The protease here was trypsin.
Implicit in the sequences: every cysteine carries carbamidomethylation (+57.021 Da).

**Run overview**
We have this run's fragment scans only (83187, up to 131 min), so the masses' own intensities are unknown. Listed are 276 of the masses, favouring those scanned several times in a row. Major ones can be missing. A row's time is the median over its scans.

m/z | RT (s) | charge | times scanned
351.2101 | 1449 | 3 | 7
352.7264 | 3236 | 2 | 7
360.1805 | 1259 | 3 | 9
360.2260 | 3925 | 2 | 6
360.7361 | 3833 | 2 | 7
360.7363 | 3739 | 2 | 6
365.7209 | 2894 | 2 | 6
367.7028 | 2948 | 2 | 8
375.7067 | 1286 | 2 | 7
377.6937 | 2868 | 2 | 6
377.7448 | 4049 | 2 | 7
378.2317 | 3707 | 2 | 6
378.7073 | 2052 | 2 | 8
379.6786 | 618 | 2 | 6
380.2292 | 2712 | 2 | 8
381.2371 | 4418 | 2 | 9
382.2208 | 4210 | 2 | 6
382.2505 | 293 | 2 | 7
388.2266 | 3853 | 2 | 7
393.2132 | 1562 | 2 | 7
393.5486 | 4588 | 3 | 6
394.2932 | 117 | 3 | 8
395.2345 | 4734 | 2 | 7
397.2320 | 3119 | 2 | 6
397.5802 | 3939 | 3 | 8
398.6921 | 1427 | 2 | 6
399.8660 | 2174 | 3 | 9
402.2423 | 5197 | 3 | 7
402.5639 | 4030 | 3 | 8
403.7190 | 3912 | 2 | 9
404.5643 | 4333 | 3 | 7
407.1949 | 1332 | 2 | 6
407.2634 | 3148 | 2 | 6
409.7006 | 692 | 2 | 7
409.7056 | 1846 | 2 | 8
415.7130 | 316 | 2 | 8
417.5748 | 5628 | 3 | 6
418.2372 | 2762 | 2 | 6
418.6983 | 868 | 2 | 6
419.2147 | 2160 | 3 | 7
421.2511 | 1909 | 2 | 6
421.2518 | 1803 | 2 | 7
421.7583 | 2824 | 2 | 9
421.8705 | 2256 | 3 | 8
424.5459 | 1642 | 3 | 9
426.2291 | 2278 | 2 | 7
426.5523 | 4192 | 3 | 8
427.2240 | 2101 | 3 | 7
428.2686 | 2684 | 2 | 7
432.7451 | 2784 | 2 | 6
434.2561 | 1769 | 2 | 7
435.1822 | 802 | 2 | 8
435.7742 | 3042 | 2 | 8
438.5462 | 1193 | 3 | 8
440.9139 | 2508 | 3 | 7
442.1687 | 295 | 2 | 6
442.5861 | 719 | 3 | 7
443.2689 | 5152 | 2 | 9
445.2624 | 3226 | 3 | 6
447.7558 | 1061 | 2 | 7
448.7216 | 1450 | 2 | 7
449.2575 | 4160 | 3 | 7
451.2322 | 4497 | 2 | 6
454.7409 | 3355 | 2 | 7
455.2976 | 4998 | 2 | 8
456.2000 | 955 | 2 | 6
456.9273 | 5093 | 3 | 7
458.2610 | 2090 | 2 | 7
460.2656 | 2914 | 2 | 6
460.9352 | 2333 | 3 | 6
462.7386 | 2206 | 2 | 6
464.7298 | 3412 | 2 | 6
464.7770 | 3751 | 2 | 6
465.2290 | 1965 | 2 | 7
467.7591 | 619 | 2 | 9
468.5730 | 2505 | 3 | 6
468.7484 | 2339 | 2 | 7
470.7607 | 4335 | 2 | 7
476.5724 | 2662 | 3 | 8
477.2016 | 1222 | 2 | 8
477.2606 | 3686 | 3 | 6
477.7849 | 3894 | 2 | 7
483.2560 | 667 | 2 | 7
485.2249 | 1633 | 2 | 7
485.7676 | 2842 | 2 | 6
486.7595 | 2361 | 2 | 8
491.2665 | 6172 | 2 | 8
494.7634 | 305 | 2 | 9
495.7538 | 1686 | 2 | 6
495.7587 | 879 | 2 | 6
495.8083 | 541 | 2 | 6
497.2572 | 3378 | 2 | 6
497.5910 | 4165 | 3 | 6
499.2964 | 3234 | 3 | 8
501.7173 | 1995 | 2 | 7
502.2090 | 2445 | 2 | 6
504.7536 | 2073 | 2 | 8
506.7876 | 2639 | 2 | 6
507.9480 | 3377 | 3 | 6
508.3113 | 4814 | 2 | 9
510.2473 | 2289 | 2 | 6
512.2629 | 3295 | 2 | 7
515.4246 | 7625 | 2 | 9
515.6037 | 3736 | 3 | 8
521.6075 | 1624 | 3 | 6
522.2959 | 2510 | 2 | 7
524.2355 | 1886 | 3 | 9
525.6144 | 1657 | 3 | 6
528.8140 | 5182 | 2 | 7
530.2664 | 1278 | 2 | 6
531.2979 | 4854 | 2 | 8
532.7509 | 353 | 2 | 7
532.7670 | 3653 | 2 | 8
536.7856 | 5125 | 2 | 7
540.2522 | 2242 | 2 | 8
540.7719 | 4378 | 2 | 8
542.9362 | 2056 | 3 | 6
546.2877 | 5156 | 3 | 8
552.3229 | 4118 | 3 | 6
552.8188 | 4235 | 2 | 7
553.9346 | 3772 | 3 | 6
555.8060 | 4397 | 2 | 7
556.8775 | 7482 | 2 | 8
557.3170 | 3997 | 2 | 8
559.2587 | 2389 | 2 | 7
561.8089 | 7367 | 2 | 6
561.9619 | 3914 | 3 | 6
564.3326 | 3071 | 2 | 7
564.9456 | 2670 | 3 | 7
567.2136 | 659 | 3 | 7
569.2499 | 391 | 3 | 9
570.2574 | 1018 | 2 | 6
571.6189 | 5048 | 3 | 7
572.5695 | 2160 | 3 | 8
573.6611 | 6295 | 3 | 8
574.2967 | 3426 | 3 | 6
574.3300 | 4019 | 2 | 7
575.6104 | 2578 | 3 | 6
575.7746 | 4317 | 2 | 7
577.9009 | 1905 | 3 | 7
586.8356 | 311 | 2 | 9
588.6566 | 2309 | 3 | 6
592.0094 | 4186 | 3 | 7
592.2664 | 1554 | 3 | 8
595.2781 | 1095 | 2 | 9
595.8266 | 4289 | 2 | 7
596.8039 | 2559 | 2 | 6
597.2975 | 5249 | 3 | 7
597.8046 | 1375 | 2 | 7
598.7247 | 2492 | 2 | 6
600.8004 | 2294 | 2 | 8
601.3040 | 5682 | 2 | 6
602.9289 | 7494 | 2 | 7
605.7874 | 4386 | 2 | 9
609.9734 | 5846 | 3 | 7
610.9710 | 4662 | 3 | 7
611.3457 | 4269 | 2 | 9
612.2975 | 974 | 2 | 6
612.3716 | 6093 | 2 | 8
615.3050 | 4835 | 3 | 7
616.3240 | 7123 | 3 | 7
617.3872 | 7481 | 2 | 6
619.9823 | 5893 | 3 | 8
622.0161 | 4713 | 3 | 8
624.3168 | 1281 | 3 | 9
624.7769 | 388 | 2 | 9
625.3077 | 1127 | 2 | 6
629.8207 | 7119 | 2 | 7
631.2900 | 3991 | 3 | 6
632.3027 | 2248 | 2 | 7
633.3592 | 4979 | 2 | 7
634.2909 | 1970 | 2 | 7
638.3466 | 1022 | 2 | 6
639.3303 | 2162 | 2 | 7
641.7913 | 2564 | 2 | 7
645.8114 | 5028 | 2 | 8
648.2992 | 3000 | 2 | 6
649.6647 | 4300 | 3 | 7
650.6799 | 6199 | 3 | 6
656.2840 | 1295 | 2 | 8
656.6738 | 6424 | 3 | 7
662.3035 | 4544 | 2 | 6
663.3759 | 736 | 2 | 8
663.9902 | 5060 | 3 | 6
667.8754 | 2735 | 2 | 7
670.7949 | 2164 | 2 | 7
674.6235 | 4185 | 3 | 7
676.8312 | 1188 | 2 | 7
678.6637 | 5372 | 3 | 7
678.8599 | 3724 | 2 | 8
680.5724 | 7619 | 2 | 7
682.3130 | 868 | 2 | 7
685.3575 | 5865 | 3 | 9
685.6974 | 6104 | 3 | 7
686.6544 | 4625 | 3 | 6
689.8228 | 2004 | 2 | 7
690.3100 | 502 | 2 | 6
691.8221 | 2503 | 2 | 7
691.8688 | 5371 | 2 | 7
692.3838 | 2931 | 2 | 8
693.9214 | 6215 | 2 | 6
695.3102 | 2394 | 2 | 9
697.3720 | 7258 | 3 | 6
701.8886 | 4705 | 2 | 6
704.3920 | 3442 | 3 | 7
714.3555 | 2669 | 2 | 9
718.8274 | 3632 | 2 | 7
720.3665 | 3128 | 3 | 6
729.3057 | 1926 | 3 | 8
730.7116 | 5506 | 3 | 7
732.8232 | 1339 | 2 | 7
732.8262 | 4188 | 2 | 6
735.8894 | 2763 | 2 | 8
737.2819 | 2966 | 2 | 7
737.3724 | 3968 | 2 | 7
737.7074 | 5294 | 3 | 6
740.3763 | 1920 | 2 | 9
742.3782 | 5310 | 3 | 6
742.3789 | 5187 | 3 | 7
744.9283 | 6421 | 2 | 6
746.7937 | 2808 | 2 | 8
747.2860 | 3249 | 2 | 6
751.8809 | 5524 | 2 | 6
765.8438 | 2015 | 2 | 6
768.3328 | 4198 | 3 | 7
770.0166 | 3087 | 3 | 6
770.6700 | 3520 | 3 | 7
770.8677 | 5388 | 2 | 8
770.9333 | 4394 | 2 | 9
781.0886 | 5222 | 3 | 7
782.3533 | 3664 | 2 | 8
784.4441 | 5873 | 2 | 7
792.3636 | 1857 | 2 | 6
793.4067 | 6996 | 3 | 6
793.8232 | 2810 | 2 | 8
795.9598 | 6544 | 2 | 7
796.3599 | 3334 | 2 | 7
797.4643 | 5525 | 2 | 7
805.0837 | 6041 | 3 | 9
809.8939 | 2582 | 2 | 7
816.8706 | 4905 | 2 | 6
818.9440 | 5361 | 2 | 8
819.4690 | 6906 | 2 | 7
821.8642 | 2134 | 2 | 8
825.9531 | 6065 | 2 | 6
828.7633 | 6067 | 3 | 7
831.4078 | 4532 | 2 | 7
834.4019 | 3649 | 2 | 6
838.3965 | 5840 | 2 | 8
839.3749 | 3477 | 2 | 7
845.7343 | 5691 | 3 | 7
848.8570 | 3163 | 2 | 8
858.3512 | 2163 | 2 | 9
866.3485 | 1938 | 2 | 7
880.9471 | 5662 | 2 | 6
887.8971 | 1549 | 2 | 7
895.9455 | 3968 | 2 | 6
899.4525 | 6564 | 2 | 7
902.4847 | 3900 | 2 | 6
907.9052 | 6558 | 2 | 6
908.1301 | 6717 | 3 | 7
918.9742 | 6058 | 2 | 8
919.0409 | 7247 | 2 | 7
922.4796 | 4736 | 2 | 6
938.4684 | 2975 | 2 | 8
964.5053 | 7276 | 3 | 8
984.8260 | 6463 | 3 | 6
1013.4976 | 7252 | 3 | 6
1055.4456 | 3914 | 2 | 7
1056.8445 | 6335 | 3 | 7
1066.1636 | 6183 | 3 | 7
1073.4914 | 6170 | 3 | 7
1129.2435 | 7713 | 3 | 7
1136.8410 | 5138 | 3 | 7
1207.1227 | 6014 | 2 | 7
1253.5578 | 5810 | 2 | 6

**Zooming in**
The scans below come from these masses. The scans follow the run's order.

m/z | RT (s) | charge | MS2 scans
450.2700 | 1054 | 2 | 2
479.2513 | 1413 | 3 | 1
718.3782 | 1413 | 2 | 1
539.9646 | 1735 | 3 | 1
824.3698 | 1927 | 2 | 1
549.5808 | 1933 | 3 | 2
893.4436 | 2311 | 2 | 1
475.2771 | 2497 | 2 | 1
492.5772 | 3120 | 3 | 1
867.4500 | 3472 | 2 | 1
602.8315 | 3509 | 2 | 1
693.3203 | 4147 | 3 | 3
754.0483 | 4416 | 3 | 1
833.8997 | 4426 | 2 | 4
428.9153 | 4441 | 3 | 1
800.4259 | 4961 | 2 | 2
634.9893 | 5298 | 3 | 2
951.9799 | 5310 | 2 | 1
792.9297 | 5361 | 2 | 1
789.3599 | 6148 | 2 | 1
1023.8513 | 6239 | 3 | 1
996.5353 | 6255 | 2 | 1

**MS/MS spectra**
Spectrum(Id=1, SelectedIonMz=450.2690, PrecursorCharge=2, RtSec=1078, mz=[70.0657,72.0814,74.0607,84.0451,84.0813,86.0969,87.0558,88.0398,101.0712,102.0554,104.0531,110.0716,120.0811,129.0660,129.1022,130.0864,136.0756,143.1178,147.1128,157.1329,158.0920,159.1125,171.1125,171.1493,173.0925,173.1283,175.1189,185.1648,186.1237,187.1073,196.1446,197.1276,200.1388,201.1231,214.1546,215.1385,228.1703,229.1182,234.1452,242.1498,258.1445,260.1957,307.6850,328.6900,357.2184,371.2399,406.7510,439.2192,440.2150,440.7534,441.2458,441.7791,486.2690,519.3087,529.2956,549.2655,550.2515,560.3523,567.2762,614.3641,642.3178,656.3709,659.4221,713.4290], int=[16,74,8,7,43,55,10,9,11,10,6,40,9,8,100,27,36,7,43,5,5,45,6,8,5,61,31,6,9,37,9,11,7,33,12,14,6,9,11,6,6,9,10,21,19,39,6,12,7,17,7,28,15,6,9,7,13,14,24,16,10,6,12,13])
Sequences that fit:
1) SVVKDPVR: 99%
Annotation: 175.1189 is y1, 371.2399 is y3, 486.2690 is y4, 614.3641 is y5, 307.6850 is y5++, 713.4290 is y6, 357.2184 is y6++, 406.7510 is y7++, 187.1073 is b2, 529.2956 is b5, 158.0920 is y1-NH3, 159.1125 is a2, 70.0657 is immonium P, 72.0814 is immonium V, 84.0813 is immonium K-NH3, 88.0398 is immonium D

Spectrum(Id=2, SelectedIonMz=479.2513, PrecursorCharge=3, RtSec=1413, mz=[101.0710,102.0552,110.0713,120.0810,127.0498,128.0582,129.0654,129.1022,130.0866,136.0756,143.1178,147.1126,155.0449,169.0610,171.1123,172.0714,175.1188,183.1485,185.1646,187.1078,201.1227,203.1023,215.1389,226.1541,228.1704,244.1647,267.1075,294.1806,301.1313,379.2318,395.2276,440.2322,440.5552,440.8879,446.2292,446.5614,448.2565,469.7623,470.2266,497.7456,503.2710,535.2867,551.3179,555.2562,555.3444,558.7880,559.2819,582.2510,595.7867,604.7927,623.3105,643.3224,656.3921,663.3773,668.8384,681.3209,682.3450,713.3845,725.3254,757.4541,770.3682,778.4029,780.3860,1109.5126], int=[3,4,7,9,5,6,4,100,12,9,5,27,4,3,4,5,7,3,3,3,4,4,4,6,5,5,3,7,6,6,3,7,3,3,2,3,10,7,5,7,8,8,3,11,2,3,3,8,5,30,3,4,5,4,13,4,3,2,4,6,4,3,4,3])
Sequences that fit:
1) VKVDDTDKSPGFK: 99%
Annotation: 147.1126 is y1, 294.1806 is y2, 448.2565 is y4, 535.2867 is y5, 663.3773 is y6, 778.4029 is y7, 440.2322 is y8++, 497.7456 is y9++, 1109.5126 is y10, 555.2562 is y10++, 604.7927 is y11++, 668.8384 is y12++, 446.2292 is y12+++, 228.1704 is b2, 129.1022 is y1-H2O, 130.0866 is y1-NH3, 595.7867 is y11-H2O++, 120.0810 is immonium F

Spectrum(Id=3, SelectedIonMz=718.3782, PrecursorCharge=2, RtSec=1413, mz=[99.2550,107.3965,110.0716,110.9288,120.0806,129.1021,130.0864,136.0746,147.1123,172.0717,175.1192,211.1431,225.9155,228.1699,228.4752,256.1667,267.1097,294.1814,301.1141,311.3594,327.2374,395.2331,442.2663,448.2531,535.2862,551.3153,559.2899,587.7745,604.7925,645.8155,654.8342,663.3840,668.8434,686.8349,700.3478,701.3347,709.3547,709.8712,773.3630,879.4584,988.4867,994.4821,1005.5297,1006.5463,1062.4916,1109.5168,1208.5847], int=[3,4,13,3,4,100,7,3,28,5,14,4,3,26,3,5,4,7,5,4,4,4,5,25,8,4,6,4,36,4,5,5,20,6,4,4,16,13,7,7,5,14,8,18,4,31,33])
Same neutral mass as scan 2, in a different charge state and at about the same time. The peaks in common include scan 2's y1, y2, y4, y5, y6, y10, y11++ and y12++.
Sequences that fit:
1) VKVDDTDKSPGFK: 99%
Annotation: 147.1123 is y1, 294.1814 is y2, 448.2531 is y4, 535.2862 is y5, 663.3840 is y6, 879.4584 is y8, 994.4821 is y9, 1109.5168 is y10, 1208.5847 is y11, 604.7925 is y11++, 668.8434 is y12++, 228.1699 is b2, 327.2374 is b3, 442.2663 is b4, 773.3630 is b7, 988.4867 is b9, 129.1021 is y1-H2O, 130.0864 is y1-NH3, 211.1431 is b2-NH3, 709.8712 is precursor-NH3++, 120.0806 is immonium F

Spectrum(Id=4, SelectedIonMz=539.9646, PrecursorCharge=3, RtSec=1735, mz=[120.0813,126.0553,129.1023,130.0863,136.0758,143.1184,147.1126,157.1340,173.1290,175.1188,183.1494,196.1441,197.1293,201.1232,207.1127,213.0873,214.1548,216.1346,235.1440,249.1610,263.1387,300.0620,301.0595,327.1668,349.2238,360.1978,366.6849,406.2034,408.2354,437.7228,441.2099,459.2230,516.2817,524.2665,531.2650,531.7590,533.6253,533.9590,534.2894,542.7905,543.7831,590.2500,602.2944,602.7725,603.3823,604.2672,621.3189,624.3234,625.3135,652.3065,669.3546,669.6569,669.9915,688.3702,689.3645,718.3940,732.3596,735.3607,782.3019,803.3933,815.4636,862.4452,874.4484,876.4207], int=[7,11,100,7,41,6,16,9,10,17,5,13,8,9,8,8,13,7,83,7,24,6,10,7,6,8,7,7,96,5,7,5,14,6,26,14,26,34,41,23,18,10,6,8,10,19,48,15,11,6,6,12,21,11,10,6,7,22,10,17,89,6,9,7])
Sequences that fit:
1) QIKYPLAAKDEQGR as its M+1 isotope: 75%
2) Q(deam)IKYPLAAKDEQGR: 20%
Either deamidation, or the instrument picked a heavier isotope.
Annotation, taking the likeliest candidate: 175.1188 is y1, 360.1978 is y3, 604.2672 is y5, 732.3596 is y6, 366.6849 is y6++, 803.3933 is y7, 437.7228 is y8++, 542.7905 is y10++, 624.3234 is y11++, 688.3702 is y12++, 516.2817 is b4-NH3, 214.1548 is a2, 533.6253 is precursor-H2O+++, 533.9590 is precursor-NH3+++, 136.0758 is immonium Y, 534.2894 is precursor-NH3+++ M+1

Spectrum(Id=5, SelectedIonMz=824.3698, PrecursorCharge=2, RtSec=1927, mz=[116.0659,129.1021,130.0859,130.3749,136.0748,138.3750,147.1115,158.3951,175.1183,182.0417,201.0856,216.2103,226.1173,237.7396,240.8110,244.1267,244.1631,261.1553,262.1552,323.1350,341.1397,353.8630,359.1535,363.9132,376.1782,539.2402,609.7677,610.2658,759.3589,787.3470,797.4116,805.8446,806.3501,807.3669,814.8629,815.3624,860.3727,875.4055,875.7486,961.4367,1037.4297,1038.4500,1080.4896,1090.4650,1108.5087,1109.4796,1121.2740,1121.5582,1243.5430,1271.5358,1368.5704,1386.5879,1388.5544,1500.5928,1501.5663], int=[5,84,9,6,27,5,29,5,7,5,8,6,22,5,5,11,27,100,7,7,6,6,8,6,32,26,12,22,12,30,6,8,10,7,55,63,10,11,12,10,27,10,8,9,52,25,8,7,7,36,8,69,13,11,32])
Sequences that fit:
1) EAIDRSDSYAYDNK as its M+1 isotope: 99%
Annotation: 147.1115 is y1, 261.1553 is y2, 376.1782 is y3, 539.2402 is y4, 860.3727 is y7, 609.7677 is y10++, 759.3589 is y13++, 201.0856 is b2, 787.3470 is b7, 1037.4297 is b9, 1108.5087 is b10, 1271.5358 is b11, 1386.5879 is b12, 1500.5928 is b13, 129.1021 is y1-H2O, 130.0859 is y1-NH3, 244.1267 is y2-NH3, 359.1535 is y3-NH3, 1090.4650 is b10-H2O, 1368.5704 is b12-H2O, 1080.4896 is a10, 1243.5430 is a11, 814.8629 is precursor-H2O++, 815.3624 is precursor-NH3++, 136.0748 is immonium Y, 610.2658 is y10++ M+1

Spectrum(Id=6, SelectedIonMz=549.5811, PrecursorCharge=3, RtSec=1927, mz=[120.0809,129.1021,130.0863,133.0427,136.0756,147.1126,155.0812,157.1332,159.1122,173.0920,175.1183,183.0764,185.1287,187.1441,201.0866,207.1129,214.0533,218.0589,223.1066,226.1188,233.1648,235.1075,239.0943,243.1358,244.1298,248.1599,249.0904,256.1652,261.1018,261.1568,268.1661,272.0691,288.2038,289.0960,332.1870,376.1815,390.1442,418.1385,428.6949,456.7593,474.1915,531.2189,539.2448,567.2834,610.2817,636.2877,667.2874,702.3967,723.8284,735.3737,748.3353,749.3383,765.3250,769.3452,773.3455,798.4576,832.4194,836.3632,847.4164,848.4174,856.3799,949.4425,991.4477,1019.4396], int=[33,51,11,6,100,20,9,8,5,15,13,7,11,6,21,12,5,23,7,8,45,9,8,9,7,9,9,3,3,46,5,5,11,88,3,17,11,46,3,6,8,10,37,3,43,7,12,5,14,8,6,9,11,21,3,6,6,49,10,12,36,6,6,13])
Sequences that fit:
1) EAIDRSDSYAYDNK: 99%
Annotation: 147.1126 is y1, 261.1568 is y2, 376.1815 is y3, 539.2448 is y4, 610.2817 is y5, 773.3455 is y6, 667.2874 is y11++, 723.8284 is y12++, 201.0866 is b2, 129.1021 is y1-H2O, 130.0863 is y1-NH3, 244.1298 is y2-NH3, 183.0764 is b2-H2O, 567.2834 is b5-H2O, 769.3452 is b7-H2O, 856.3799 is b8-H2O, 428.6949 is b8-H2O++, 1019.4396 is b9-H2O, 173.0920 is a2, 157.1332 is internal-AI-CO, 185.1287 is internal-AI, 207.1129 is internal-YA-CO, 235.1075 is internal-YA, 474.1915 is internal-DRSD, 136.0756 is immonium Y

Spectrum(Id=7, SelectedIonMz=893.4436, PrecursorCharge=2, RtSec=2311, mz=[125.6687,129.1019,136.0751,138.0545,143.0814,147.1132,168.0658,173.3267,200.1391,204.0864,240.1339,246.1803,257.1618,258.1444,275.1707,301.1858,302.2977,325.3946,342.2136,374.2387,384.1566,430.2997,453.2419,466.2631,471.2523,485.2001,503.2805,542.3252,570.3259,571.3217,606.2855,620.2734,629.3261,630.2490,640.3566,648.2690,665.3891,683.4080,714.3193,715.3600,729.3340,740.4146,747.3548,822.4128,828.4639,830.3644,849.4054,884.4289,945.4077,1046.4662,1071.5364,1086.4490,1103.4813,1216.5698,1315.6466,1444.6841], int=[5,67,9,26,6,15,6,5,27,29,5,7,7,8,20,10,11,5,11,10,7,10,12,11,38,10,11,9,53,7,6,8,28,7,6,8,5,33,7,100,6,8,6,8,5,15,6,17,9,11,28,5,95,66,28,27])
Sequences that fit:
1) AAAKEVLGTDDPDEVQK: 99%
Annotation: 147.1132 is y1, 275.1707 is y2, 374.2387 is y3, 503.2805 is y4, 715.3600 is y6, 945.4077 is y8, 1046.4662 is y9, 1103.4813 is y10, 1216.5698 is y11, 1315.6466 is y12, 1444.6841 is y13, 822.4128 is y15++, 143.0814 is b2, 342.2136 is b4, 471.2523 is b5, 570.3259 is b6, 683.4080 is b7, 1071.5364 is b11, 129.1019 is y1-H2O, 257.1618 is y2-H2O, 258.1444 is y2-NH3, 1086.4490 is y10-NH3, 714.3193 is y13-NH3++, 849.4054 is y16-NH3++, 453.2419 is b5-H2O, 665.3891 is b7-H2O, 747.3548 is b15-H2O++, 884.4289 is precursor-H2O++, 200.1391 is internal-AK

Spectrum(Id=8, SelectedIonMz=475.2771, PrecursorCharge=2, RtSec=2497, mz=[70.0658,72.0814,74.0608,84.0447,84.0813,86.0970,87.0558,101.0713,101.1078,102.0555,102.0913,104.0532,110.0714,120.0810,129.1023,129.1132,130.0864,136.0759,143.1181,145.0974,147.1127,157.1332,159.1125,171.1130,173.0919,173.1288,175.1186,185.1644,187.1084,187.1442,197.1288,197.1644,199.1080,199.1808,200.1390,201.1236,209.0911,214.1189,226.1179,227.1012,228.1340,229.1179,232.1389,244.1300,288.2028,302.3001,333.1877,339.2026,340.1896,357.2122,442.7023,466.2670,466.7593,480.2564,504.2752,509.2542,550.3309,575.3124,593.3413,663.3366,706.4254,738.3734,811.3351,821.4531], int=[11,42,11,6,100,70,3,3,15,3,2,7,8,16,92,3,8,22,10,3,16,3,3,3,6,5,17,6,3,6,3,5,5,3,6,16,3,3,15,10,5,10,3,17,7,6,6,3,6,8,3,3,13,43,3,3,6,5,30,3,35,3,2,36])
Sequences that fit:
1) KDLIFTGR: 99%
Annotation: 175.1186 is y1, 232.1389 is y2, 333.1877 is y3, 480.2564 is y4, 593.3413 is y5, 706.4254 is y6, 821.4531 is y7, 244.1300 is b2, 357.2122 is b3, 226.1179 is b2-H2O, 227.1012 is b2-NH3, 339.2026 is b3-H2O, 340.1896 is b3-NH3, 101.1078 is a1, 466.2670 is precursor-H2O++, 466.7593 is precursor-NH3++, 201.1236 is internal-DL-CO, 229.1179 is internal-DL, 74.0608 is immonium T, 84.0813 is immonium K-NH3, 86.0970 is immonium L/I, 120.0810 is immonium F, 129.1132 is immonium R

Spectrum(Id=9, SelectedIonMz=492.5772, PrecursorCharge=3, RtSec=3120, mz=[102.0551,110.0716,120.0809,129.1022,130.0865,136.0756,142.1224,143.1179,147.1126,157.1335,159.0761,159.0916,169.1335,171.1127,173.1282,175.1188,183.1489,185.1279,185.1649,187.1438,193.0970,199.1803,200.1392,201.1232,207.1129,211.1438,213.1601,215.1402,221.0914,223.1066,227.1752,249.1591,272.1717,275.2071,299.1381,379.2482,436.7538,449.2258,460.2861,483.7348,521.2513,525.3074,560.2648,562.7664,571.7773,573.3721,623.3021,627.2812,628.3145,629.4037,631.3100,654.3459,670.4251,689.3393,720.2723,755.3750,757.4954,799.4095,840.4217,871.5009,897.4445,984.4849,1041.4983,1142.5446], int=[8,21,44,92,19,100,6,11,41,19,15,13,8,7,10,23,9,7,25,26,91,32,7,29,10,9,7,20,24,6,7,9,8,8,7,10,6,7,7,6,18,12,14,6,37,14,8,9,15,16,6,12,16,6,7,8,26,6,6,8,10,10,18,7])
Sequences that fit:
1) GYITGSGWESYKK: 99%
Annotation: 147.1126 is y1, 275.2071 is y2, 525.3074 is y4, 654.3459 is y5, 840.4217 is y6, 897.4445 is y7, 449.2258 is y7++, 984.4849 is y8, 1041.4983 is y9, 521.2513 is y9++, 1142.5446 is y10, 571.7773 is y10++, 628.3145 is y11++, 221.0914 is b2, 129.1022 is y1-H2O, 130.0865 is y1-NH3, 483.7348 is y8-H2O++, 562.7664 is y10-H2O++, 193.0970 is a2, 159.0761 is internal-TG, 187.1438 is internal-IT-CO, 215.1402 is internal-IT, 102.0551 is immonium E, 136.0756 is immonium Y, 159.0916 is immonium W

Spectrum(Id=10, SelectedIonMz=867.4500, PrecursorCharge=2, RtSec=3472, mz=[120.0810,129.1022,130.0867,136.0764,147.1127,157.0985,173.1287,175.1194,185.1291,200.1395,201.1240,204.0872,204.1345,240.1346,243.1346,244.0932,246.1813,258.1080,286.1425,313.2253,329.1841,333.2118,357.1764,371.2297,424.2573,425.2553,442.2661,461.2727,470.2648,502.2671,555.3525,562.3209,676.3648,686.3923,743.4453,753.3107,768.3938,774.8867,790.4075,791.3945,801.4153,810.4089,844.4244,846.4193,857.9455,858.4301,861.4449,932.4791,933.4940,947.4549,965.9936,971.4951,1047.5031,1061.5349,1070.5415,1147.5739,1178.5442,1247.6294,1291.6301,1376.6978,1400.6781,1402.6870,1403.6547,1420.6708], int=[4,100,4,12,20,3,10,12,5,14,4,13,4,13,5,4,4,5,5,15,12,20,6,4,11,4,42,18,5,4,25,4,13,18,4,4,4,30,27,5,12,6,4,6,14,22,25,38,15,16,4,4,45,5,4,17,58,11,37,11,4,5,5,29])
Sequences that fit:
1) LAKEIMDAANNTGASVK as its M+1 isotope: 99%
Annotation: 147.1127 is y1, 246.1813 is y2, 333.2118 is y3, 461.2727 is y5, 562.3209 is y6, 676.3648 is y7, 790.4075 is y8, 861.4449 is y9, 932.4791 is y10, 1047.5031 is y11, 1178.5442 is y12, 1291.6301 is y13, 1420.6708 is y14, 774.8867 is y15++, 810.4089 is y16++, 185.1291 is b2, 313.2253 is b3, 442.2661 is b4, 555.3525 is b5, 686.3923 is b6, 801.4153 is b7, 1400.6781 is b14, 129.1022 is y1-H2O, 130.0867 is y1-NH3, 844.4244 is y9-NH3, 1403.6547 is y14-NH3, 424.2573 is b4-H2O, 857.9455 is precursor-H2O++, 858.4301 is precursor-NH3++, 200.1395 is internal-AK, 243.1346 is internal-EI, 258.1080 is internal-DAA, 329.1841 is internal-AKE, 371.2297 is internal-KEI, 502.2671 is internal-KEIM

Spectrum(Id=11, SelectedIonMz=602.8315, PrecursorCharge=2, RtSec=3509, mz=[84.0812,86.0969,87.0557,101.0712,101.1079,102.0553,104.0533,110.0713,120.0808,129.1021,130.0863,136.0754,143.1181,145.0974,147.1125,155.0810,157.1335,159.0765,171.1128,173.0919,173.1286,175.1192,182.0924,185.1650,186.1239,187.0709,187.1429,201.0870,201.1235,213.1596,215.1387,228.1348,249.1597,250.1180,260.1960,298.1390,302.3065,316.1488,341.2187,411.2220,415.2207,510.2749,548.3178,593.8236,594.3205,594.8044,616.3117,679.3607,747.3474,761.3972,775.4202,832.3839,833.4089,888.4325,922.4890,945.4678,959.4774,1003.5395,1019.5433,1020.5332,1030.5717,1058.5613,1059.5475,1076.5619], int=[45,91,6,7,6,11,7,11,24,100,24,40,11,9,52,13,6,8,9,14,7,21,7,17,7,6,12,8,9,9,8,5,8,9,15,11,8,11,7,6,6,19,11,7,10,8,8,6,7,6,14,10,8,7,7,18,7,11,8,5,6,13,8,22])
Sequences that fit:
1) KGPFADESLLK: 99%
Annotation: 147.1125 is y1, 260.1960 is y2, 775.4202 is y7, 922.4890 is y8, 1019.5433 is y9, 510.2749 is y9++, 1076.5619 is y10, 186.1239 is b2, 616.3117 is b6, 832.3839 is b8, 945.4678 is b9, 1058.5613 is b10, 129.1021 is y1-H2O, 130.0863 is y1-NH3, 101.1079 is a1, 593.8236 is precursor-H2O++, 594.3205 is precursor-NH3++, 84.0812 is immonium K-NH3, 86.0969 is immonium L/I, 102.0553 is immonium E, 120.0808 is immonium F

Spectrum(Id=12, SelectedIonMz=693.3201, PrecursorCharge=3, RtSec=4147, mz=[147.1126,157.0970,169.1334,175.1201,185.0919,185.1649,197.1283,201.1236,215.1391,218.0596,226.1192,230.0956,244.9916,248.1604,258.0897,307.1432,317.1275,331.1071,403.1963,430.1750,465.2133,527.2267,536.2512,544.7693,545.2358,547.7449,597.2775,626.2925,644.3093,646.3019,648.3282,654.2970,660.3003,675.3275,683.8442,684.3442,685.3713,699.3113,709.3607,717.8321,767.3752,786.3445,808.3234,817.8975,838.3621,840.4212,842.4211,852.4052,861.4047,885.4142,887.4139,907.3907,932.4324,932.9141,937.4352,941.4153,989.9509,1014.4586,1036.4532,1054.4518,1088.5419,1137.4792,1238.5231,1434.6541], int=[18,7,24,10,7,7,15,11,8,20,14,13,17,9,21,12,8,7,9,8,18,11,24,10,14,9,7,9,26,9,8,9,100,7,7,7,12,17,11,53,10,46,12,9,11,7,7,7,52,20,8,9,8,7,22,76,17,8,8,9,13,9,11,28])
Sequences that fit:
1) VPCSTVPVTTEVSYAGCTK with a sodium ion in place of a proton (+21.982 Da) (unlocalised): 90%
Annotation: 147.1126 is y1, 248.1604 is y2, 465.2133 is y4, 536.2512 is y5, 699.3113 is y6, 786.3445 is y7, 885.4142 is y8, 1036.4532 is y9, 1137.4792 is y10, 1238.5231 is y11, 1434.6541 is y13, 717.8321 is y13++, 767.3752 is y14++, 817.8975 is y15++, 861.4047 is y16++, 941.4153 is y17++, 989.9509 is y18++, 197.1283 is b2, 545.2358 is b5, 644.3093 is b6, 840.4212 is b8, 660.3003 is y12-H2O++, 852.4052 is y16-H2O++, 932.4324 is y17-H2O++, 932.9141 is y17-NH3++, 527.2267 is b5-H2O, 626.2925 is b6-H2O, 169.1334 is a2, 201.1236 is internal-TV, 218.0596 is internal-GC, 230.0956 is internal-PC-CO, 258.0897 is internal-PC

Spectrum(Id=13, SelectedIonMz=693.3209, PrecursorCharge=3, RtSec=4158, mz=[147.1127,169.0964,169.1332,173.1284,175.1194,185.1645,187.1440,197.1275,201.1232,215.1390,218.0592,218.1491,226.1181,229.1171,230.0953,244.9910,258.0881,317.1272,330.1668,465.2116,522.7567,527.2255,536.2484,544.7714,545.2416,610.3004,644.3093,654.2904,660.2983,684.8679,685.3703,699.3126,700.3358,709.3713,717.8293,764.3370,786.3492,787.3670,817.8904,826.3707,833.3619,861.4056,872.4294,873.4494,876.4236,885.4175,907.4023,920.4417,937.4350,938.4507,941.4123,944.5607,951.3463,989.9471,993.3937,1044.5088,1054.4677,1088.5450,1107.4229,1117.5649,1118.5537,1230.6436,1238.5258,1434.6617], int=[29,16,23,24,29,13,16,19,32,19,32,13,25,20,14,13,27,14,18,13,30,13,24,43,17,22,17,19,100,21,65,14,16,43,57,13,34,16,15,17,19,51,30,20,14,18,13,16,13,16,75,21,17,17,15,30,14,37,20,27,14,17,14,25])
Same precursor as scan 12 and at about the same time. Recurring here: that scan's y8, y11, y13, y13++, y15++, y16++, y17++ and y18++.
Sequences that fit:
1) VPCSTVPVTTEVSYAGCTK + a sodium ion in place of a proton (+21.982 Da) (site open): 90%
Annotation: 147.1127 is y1, 465.2116 is y4, 536.2484 is y5, 699.3126 is y6, 786.3492 is y7, 885.4175 is y8, 1238.5258 is y11, 1434.6617 is y13, 717.8293 is y13++, 817.8904 is y15++, 861.4056 is y16++, 941.4123 is y17++, 989.9471 is y18++, 197.1275 is b2, 545.2416 is b5, 644.3093 is b6, 660.2983 is y12-H2O++, 527.2255 is b5-H2O, 169.1332 is a2

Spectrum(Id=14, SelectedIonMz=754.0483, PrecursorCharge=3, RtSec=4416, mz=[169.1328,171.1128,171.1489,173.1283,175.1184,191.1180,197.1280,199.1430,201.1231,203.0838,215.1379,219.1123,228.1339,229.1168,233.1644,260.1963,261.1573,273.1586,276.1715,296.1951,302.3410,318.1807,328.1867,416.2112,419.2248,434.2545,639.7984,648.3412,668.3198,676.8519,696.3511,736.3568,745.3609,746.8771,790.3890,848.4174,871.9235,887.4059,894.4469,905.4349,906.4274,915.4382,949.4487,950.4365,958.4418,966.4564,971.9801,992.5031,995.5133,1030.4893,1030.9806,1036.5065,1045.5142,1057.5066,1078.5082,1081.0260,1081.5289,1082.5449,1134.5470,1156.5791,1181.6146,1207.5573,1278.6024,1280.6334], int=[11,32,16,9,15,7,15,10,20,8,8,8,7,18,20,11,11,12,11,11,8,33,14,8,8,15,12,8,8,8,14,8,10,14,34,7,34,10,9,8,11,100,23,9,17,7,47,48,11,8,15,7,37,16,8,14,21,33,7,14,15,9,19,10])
Sequences that fit:
1) VAFLSYSTLGSGKGEDVDKMR: 99%
Annotation: 175.1184 is y1, 434.2545 is y3, 648.3412 is y5, 949.4487 is y8, 1134.5470 is y10, 1278.6024 is y12, 696.3511 is y13++, 746.8771 is y14++, 790.3890 is y15++, 871.9235 is y16++, 915.4382 is y17++, 971.9801 is y18++, 1045.5142 is y19++, 1081.0260 is y20++, 171.1128 is b2, 318.1807 is b3, 745.3609 is y6-H2O, 906.4274 is y17-H2O++, 1036.5065 is y19-H2O++, 905.4349 is b18-NH3++, 173.1283 is internal-LS-CO, 191.1180 is internal-AF-CO, 197.1280 is internal-TL-H2O, 201.1231 is internal-LS, 215.1379 is internal-TL, 219.1123 is internal-AF, 233.1644 is internal-FL-CO, 261.1573 is internal-FL, 1081.5289 is y20++ M+1

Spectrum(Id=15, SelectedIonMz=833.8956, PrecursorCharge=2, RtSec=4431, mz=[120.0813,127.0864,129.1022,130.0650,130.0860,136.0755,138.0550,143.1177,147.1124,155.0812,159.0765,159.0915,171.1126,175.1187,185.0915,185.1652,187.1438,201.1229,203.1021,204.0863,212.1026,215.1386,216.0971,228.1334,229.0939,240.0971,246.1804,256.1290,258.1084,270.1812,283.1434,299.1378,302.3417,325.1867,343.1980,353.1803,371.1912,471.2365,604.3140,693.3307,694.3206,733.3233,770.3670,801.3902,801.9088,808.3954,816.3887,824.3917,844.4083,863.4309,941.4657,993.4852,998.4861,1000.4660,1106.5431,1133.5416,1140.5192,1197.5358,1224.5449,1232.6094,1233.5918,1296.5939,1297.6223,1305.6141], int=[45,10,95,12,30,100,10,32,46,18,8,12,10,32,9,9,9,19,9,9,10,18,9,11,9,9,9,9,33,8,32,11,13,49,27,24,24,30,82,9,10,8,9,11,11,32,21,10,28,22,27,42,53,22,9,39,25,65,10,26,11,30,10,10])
Sequences that fit:
1) EAGIVGM(ox)GGAGFPTCVK: 90%
Annotation: 147.1124 is y1, 246.1804 is y2, 604.3140 is y5, 808.3954 is y7, 993.4852 is y10, 1140.5192 is y11, 1197.5358 is y12, 1296.5939 is y13, 258.1084 is b3, 371.1912 is b4, 129.1022 is y1-H2O, 130.0860 is y1-NH3, 1133.5416 is y12-CH4SO, 1232.6094 is y13-CH4SO, 240.0971 is b3-H2O, 353.1803 is b4-H2O, 343.1980 is a4, 270.1812 is internal-GIV, 120.0813 is immonium F

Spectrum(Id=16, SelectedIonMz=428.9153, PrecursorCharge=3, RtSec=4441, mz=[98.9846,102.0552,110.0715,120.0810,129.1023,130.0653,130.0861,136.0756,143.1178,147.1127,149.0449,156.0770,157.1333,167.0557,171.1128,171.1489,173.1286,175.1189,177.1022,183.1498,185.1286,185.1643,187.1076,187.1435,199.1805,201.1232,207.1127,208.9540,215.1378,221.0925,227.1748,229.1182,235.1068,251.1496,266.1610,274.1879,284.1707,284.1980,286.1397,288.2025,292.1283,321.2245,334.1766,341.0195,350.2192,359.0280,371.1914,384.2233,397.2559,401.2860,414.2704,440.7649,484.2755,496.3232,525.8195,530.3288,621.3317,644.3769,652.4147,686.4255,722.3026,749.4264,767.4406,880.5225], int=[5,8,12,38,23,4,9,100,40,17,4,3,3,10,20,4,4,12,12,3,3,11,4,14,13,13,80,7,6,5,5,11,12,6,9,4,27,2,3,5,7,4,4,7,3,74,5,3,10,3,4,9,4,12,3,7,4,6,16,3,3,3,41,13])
Sequences that fit:
1) AYGLIDGVVIHK: 99%
Annotation: 147.1127 is y1, 284.1707 is y2, 397.2559 is y3, 496.3232 is y4, 652.4147 is y6, 767.4406 is y7, 384.2233 is y7++, 880.5225 is y8, 440.7649 is y8++, 525.8195 is y10++, 235.1068 is b2, 292.1283 is b3, 129.1023 is y1-H2O, 130.0861 is y1-NH3, 266.1610 is y2-H2O, 749.4264 is y7-H2O, 207.1127 is a2, 143.1178 is internal-GL-CO, 171.1128 is internal-GL, 199.1805 is internal-LI-CO, 201.1232 is internal-ID-CO, 221.0925 is internal-YG, 227.1748 is internal-LI, 229.1182 is internal-ID, 251.1496 is internal-IH, 284.1980 is internal-GLI, 286.1397 is internal-IDG, 334.1766 is internal-YGL, 350.2192 is internal-VIH, 371.1914 is internal-DGVV, 110.0715 is immonium H, 136.0756 is immonium Y

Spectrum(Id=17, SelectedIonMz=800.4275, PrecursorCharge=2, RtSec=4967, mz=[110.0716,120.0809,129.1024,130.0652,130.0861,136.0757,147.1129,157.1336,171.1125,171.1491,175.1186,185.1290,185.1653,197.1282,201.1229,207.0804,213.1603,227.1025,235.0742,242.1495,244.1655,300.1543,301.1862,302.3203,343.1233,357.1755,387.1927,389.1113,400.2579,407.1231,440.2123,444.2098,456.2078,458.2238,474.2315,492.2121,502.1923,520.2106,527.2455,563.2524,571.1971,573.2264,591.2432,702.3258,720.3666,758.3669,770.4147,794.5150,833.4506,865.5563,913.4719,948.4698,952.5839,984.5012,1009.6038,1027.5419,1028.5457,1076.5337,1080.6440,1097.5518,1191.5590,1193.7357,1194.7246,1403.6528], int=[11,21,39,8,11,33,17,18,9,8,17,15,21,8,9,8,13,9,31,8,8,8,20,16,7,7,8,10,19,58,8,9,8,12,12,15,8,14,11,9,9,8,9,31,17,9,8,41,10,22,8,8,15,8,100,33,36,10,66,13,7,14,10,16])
Sequences that fit:
1) M(ox)SGDLAGSAPIAIVGPK: 65%
2) M(ox)SGDIAGSAPIAIVGPK: 30%
Leucine and isoleucine cannot be told apart here.
Annotation, taking the likeliest candidate: 147.1129 is y1, 244.1655 is y2, 301.1862 is y3, 400.2579 is y4, 794.5150 is y8, 865.5563 is y9, 952.5839 is y10, 1009.6038 is y11, 1080.6440 is y12, 1193.7357 is y13, 235.0742 is b2, 407.1231 is b4, 520.2106 is b5, 591.2432 is b6, 129.1024 is y1-H2O, 130.0861 is y1-NH3, 343.1233 is b4-CH4SO, 389.1113 is b4-H2O, 456.2078 is b5-CH4SO, 502.1923 is b5-H2O, 527.2455 is b6-CH4SO, 573.2264 is b6-H2O, 207.0804 is a2, 492.2121 is a5, 563.2524 is a6, 157.1336 is internal-LA-CO, 185.1290 is internal-LA, 185.1653 is internal-IV-CO, 213.1603 is internal-IV, 242.1495 is internal-LAG, 300.1543 is internal-DLA, 357.1755 is internal-GDLA

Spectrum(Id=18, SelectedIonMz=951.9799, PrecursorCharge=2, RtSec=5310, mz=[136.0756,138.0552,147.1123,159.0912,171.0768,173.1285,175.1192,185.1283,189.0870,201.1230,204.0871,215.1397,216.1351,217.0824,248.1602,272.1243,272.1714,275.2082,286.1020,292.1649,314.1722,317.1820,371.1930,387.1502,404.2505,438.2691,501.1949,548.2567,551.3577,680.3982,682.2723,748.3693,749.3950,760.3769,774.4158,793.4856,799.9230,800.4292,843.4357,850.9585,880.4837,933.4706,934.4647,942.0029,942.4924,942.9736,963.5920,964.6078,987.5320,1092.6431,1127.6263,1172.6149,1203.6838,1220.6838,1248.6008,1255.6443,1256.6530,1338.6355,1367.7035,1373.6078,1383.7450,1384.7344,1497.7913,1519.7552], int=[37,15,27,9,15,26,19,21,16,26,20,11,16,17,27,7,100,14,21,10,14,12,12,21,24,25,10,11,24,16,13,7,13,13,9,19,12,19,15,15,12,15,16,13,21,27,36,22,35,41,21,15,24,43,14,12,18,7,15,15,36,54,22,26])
Sequences that fit:
1) DTSTNYQEGLLELYKK as its M+1 isotope: 99%
Annotation: 147.1123 is y1, 275.2082 is y2, 438.2691 is y3, 551.3577 is y4, 680.3982 is y5, 793.4856 is y6, 963.5920 is y8, 1092.6431 is y9, 1220.6838 is y10, 1383.7450 is y11, 1497.7913 is y12, 749.3950 is y12++, 799.9230 is y13++, 843.4357 is y14++, 217.0824 is b2, 682.2723 is b6, 1203.6838 is y10-NH3, 286.1020 is b3-H2O, 387.1502 is b4-H2O, 501.1949 is b5-H2O, 189.0870 is a2, 942.9736 is precursor-NH3++, 292.1649 is internal-YK, 136.0756 is immonium Y, 800.4292 is y13++ M+1

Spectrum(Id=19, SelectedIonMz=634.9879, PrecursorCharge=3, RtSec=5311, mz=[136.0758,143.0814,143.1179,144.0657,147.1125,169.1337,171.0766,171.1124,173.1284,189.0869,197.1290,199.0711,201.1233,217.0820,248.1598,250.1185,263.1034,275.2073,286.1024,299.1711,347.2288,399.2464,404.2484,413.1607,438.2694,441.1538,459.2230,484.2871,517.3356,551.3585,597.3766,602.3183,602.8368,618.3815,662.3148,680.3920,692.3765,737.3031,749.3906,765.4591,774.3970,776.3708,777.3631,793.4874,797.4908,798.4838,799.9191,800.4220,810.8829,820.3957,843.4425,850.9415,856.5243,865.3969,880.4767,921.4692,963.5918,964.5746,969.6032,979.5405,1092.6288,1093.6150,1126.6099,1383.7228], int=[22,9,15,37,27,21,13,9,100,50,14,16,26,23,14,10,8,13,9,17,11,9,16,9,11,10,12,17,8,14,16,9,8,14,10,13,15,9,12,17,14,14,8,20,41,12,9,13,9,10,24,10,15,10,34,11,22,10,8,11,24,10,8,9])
Sequences that fit:
1) DTSTNYQEGLLELYKK as its M+1 isotope: 99%
Annotation: 147.1125 is y1, 275.2073 is y2, 438.2694 is y3, 551.3585 is y4, 680.3920 is y5, 793.4874 is y6, 963.5918 is y8, 1092.6288 is y9, 692.3765 is y11++, 749.3906 is y12++, 799.9191 is y13++, 843.4425 is y14++, 217.0820 is b2, 199.0711 is b2-H2O, 286.1024 is b3-H2O, 189.0869 is a2, 136.0758 is immonium Y, 800.4220 is y13++ M+1

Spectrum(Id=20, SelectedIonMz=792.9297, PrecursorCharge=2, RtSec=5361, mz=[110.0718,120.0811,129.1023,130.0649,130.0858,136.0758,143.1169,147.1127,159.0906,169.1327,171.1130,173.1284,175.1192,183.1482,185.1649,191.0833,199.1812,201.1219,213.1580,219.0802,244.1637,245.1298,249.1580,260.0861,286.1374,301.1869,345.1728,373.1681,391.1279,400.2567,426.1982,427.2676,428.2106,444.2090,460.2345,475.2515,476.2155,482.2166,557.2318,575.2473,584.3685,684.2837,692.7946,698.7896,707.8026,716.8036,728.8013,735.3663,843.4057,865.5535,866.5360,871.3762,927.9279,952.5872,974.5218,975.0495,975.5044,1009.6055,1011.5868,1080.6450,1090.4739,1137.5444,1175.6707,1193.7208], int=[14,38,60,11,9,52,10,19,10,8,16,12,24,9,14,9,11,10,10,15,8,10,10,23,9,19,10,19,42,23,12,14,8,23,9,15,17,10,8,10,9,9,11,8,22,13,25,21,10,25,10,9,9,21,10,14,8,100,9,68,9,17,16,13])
Sequences that fit:
1) MSGDLAGSAPIAIVGPK as its M+1 isotope: 98%
Annotation: 147.1127 is y1, 244.1637 is y2, 301.1869 is y3, 400.2567 is y4, 584.3685 is y6, 865.5535 is y9, 952.5872 is y10, 1009.6055 is y11, 1080.6450 is y12, 1193.7208 is y13, 219.0802 is b2, 391.1279 is b4, 575.2473 is b6, 129.1023 is y1-H2O, 130.0858 is y1-NH3, 557.2318 is b6-H2O, 191.0833 is a2, 260.0861 is internal-SGD, 286.1374 is internal-GDL

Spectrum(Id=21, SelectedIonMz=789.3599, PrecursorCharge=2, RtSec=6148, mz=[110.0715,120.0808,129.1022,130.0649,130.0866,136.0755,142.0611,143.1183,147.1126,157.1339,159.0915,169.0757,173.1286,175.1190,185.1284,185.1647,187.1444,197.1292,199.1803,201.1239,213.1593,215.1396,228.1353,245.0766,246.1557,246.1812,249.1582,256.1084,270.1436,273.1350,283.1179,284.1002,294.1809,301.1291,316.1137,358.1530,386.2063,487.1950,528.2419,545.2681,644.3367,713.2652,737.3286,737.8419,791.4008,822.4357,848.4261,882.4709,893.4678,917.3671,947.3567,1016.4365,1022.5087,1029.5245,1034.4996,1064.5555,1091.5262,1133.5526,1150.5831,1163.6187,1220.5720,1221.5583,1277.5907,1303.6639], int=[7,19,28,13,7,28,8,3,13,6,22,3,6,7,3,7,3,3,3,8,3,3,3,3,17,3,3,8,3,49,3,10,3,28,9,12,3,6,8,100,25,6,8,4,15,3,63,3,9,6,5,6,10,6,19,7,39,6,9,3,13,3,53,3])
Sequences that fit:
1) NWGEGWGFVPSDRA: 99%
Annotation: 246.1557 is y2, 545.2681 is y5, 644.3367 is y6, 791.4008 is y7, 848.4261 is y8, 1034.4996 is y9, 1091.5262 is y10, 1220.5720 is y11, 1277.5907 is y12, 301.1291 is b2, 358.1530 is b3, 487.1950 is b4, 528.2419 is y5-NH3, 283.1179 is b2-H2O, 284.1002 is b2-NH3, 713.2652 is b6-NH3, 273.1350 is a2, 197.1292 is internal-VP, 120.0808 is immonium F, 159.0915 is immonium W

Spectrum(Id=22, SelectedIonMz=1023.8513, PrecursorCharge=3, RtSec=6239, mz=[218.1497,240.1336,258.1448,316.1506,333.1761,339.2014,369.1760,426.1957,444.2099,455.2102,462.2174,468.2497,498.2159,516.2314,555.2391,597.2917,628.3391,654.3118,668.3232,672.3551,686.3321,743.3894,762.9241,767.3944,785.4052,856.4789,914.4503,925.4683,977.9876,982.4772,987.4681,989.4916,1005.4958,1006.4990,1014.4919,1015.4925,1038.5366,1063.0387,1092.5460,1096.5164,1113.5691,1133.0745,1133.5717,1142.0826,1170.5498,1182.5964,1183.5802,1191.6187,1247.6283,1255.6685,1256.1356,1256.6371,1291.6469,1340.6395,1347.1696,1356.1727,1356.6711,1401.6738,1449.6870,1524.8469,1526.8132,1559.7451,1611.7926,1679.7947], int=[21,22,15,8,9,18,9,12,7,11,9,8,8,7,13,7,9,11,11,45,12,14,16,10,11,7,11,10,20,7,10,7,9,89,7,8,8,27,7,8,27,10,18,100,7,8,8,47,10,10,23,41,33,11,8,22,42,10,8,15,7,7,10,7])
Sequences that fit:
1) GISVEAEVGTIGGEEDGIVGRGELAPIEDAK as its M+2 isotope: 99%
Annotation: 218.1497 is y2, 333.1761 is y3, 462.2174 is y4, 672.3551 is y6, 743.3894 is y7, 856.4789 is y8, 1255.6685 is y12, 628.3391 is y12++, 1524.8469 is y15, 762.9241 is y15++, 977.9876 is y19++, 1006.4990 is y20++, 1063.0387 is y21++, 1142.0826 is y23++, 1191.6187 is y24++, 1256.1356 is y25++, 1291.6469 is y26++, 1356.1727 is y27++, 258.1448 is b3, 686.3321 is b7, 785.4052 is b8, 1113.5691 is b12, 316.1506 is y3-NH3, 444.2099 is y4-H2O, 1133.0745 is y23-H2O++, 1133.5717 is y23-NH3++, 1182.5964 is y24-H2O++, 1247.6283 is y25-NH3++, 1347.1696 is y27-H2O++, 240.1336 is b3-H2O, 339.2014 is b4-H2O, 468.2497 is b5-H2O, 668.3232 is b7-H2O, 767.3944 is b8-H2O, 925.4683 is b10-H2O, 1038.5366 is b11-H2O, 455.2102 is internal-PIED, 1256.6371 is y25++ M+1, 1356.6711 is y27++ M+1

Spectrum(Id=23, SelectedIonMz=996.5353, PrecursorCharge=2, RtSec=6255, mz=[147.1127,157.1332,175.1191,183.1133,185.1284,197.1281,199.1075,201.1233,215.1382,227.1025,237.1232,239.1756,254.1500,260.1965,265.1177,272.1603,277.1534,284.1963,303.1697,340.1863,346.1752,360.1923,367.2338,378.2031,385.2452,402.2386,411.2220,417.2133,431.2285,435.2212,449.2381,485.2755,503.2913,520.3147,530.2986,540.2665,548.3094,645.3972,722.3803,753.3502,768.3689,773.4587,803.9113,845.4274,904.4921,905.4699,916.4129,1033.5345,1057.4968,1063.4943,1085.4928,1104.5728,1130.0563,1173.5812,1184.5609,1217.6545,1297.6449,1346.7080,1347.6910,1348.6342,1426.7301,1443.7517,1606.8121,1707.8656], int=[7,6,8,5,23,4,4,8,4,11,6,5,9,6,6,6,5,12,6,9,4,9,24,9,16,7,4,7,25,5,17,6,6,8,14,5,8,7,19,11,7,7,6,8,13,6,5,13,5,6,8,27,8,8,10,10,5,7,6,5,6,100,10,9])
Sequences that fit:
1) GITLFLDVRCGNTGVQLK as its M+1 isotope: 45%
2) GITLFLDVRCGN(deam)TGVQLK: 30%
3) GITLFLDVRCGNTGVQ(deam)LK: 10%
Either deamidation, or the instrument picked a heavier isotope.
Annotation, taking the likeliest candidate: 147.1127 is y1, 260.1965 is y2, 272.1603 is b3, 385.2452 is b4, 645.3972 is b6, 254.1500 is b3-H2O, 367.2338 is b4-H2O

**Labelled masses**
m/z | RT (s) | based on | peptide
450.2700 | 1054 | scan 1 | SVVKDPVR
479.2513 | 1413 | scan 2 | VKVDDTDKSPGFK
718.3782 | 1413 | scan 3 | VKVDDTDKSPGFK
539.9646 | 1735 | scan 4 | QIKYPLAAKDEQGR as its M+1 isotope (uncertain)
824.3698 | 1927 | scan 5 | EAIDRSDSYAYDNK as its M+1 isotope
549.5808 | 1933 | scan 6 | EAIDRSDSYAYDNK
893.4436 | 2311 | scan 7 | AAAKEVLGTDDPDEVQK
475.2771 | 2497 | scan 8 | KDLIFTGR
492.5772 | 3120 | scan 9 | GYITGSGWESYKK
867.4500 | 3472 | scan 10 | LAKEIMDAANNTGASVK as its M+1 isotope
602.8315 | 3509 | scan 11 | KGPFADESLLK
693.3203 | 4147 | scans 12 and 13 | VPCSTVPVTTEVSYAGCTK, carrying a sodium ion in place of a proton (+21.982 Da) at an undetermined site
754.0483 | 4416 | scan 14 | VAFLSYSTLGSGKGEDVDKMR
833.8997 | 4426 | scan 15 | EAGIVGM(ox)GGAGFPTCVK
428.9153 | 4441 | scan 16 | AYGLIDGVVIHK
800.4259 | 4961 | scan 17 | M(ox)SGDLAGSAPIAIVGPK (I or L uncertain)
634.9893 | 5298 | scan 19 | DTSTNYQEGLLELYKK as its M+1 isotope
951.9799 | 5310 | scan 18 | DTSTNYQEGLLELYKK as its M+1 isotope
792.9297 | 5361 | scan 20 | MSGDLAGSAPIAIVGPK as its M+1 isotope
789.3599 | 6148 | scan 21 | NWGEGWGFVPSDRA
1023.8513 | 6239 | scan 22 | GISVEAEVGTIGGEEDGIVGRGELAPIEDAK as its M+2 isotope
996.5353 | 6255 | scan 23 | GITLFLDVRCGNTGVQLK as its M+1 isotope (uncertain)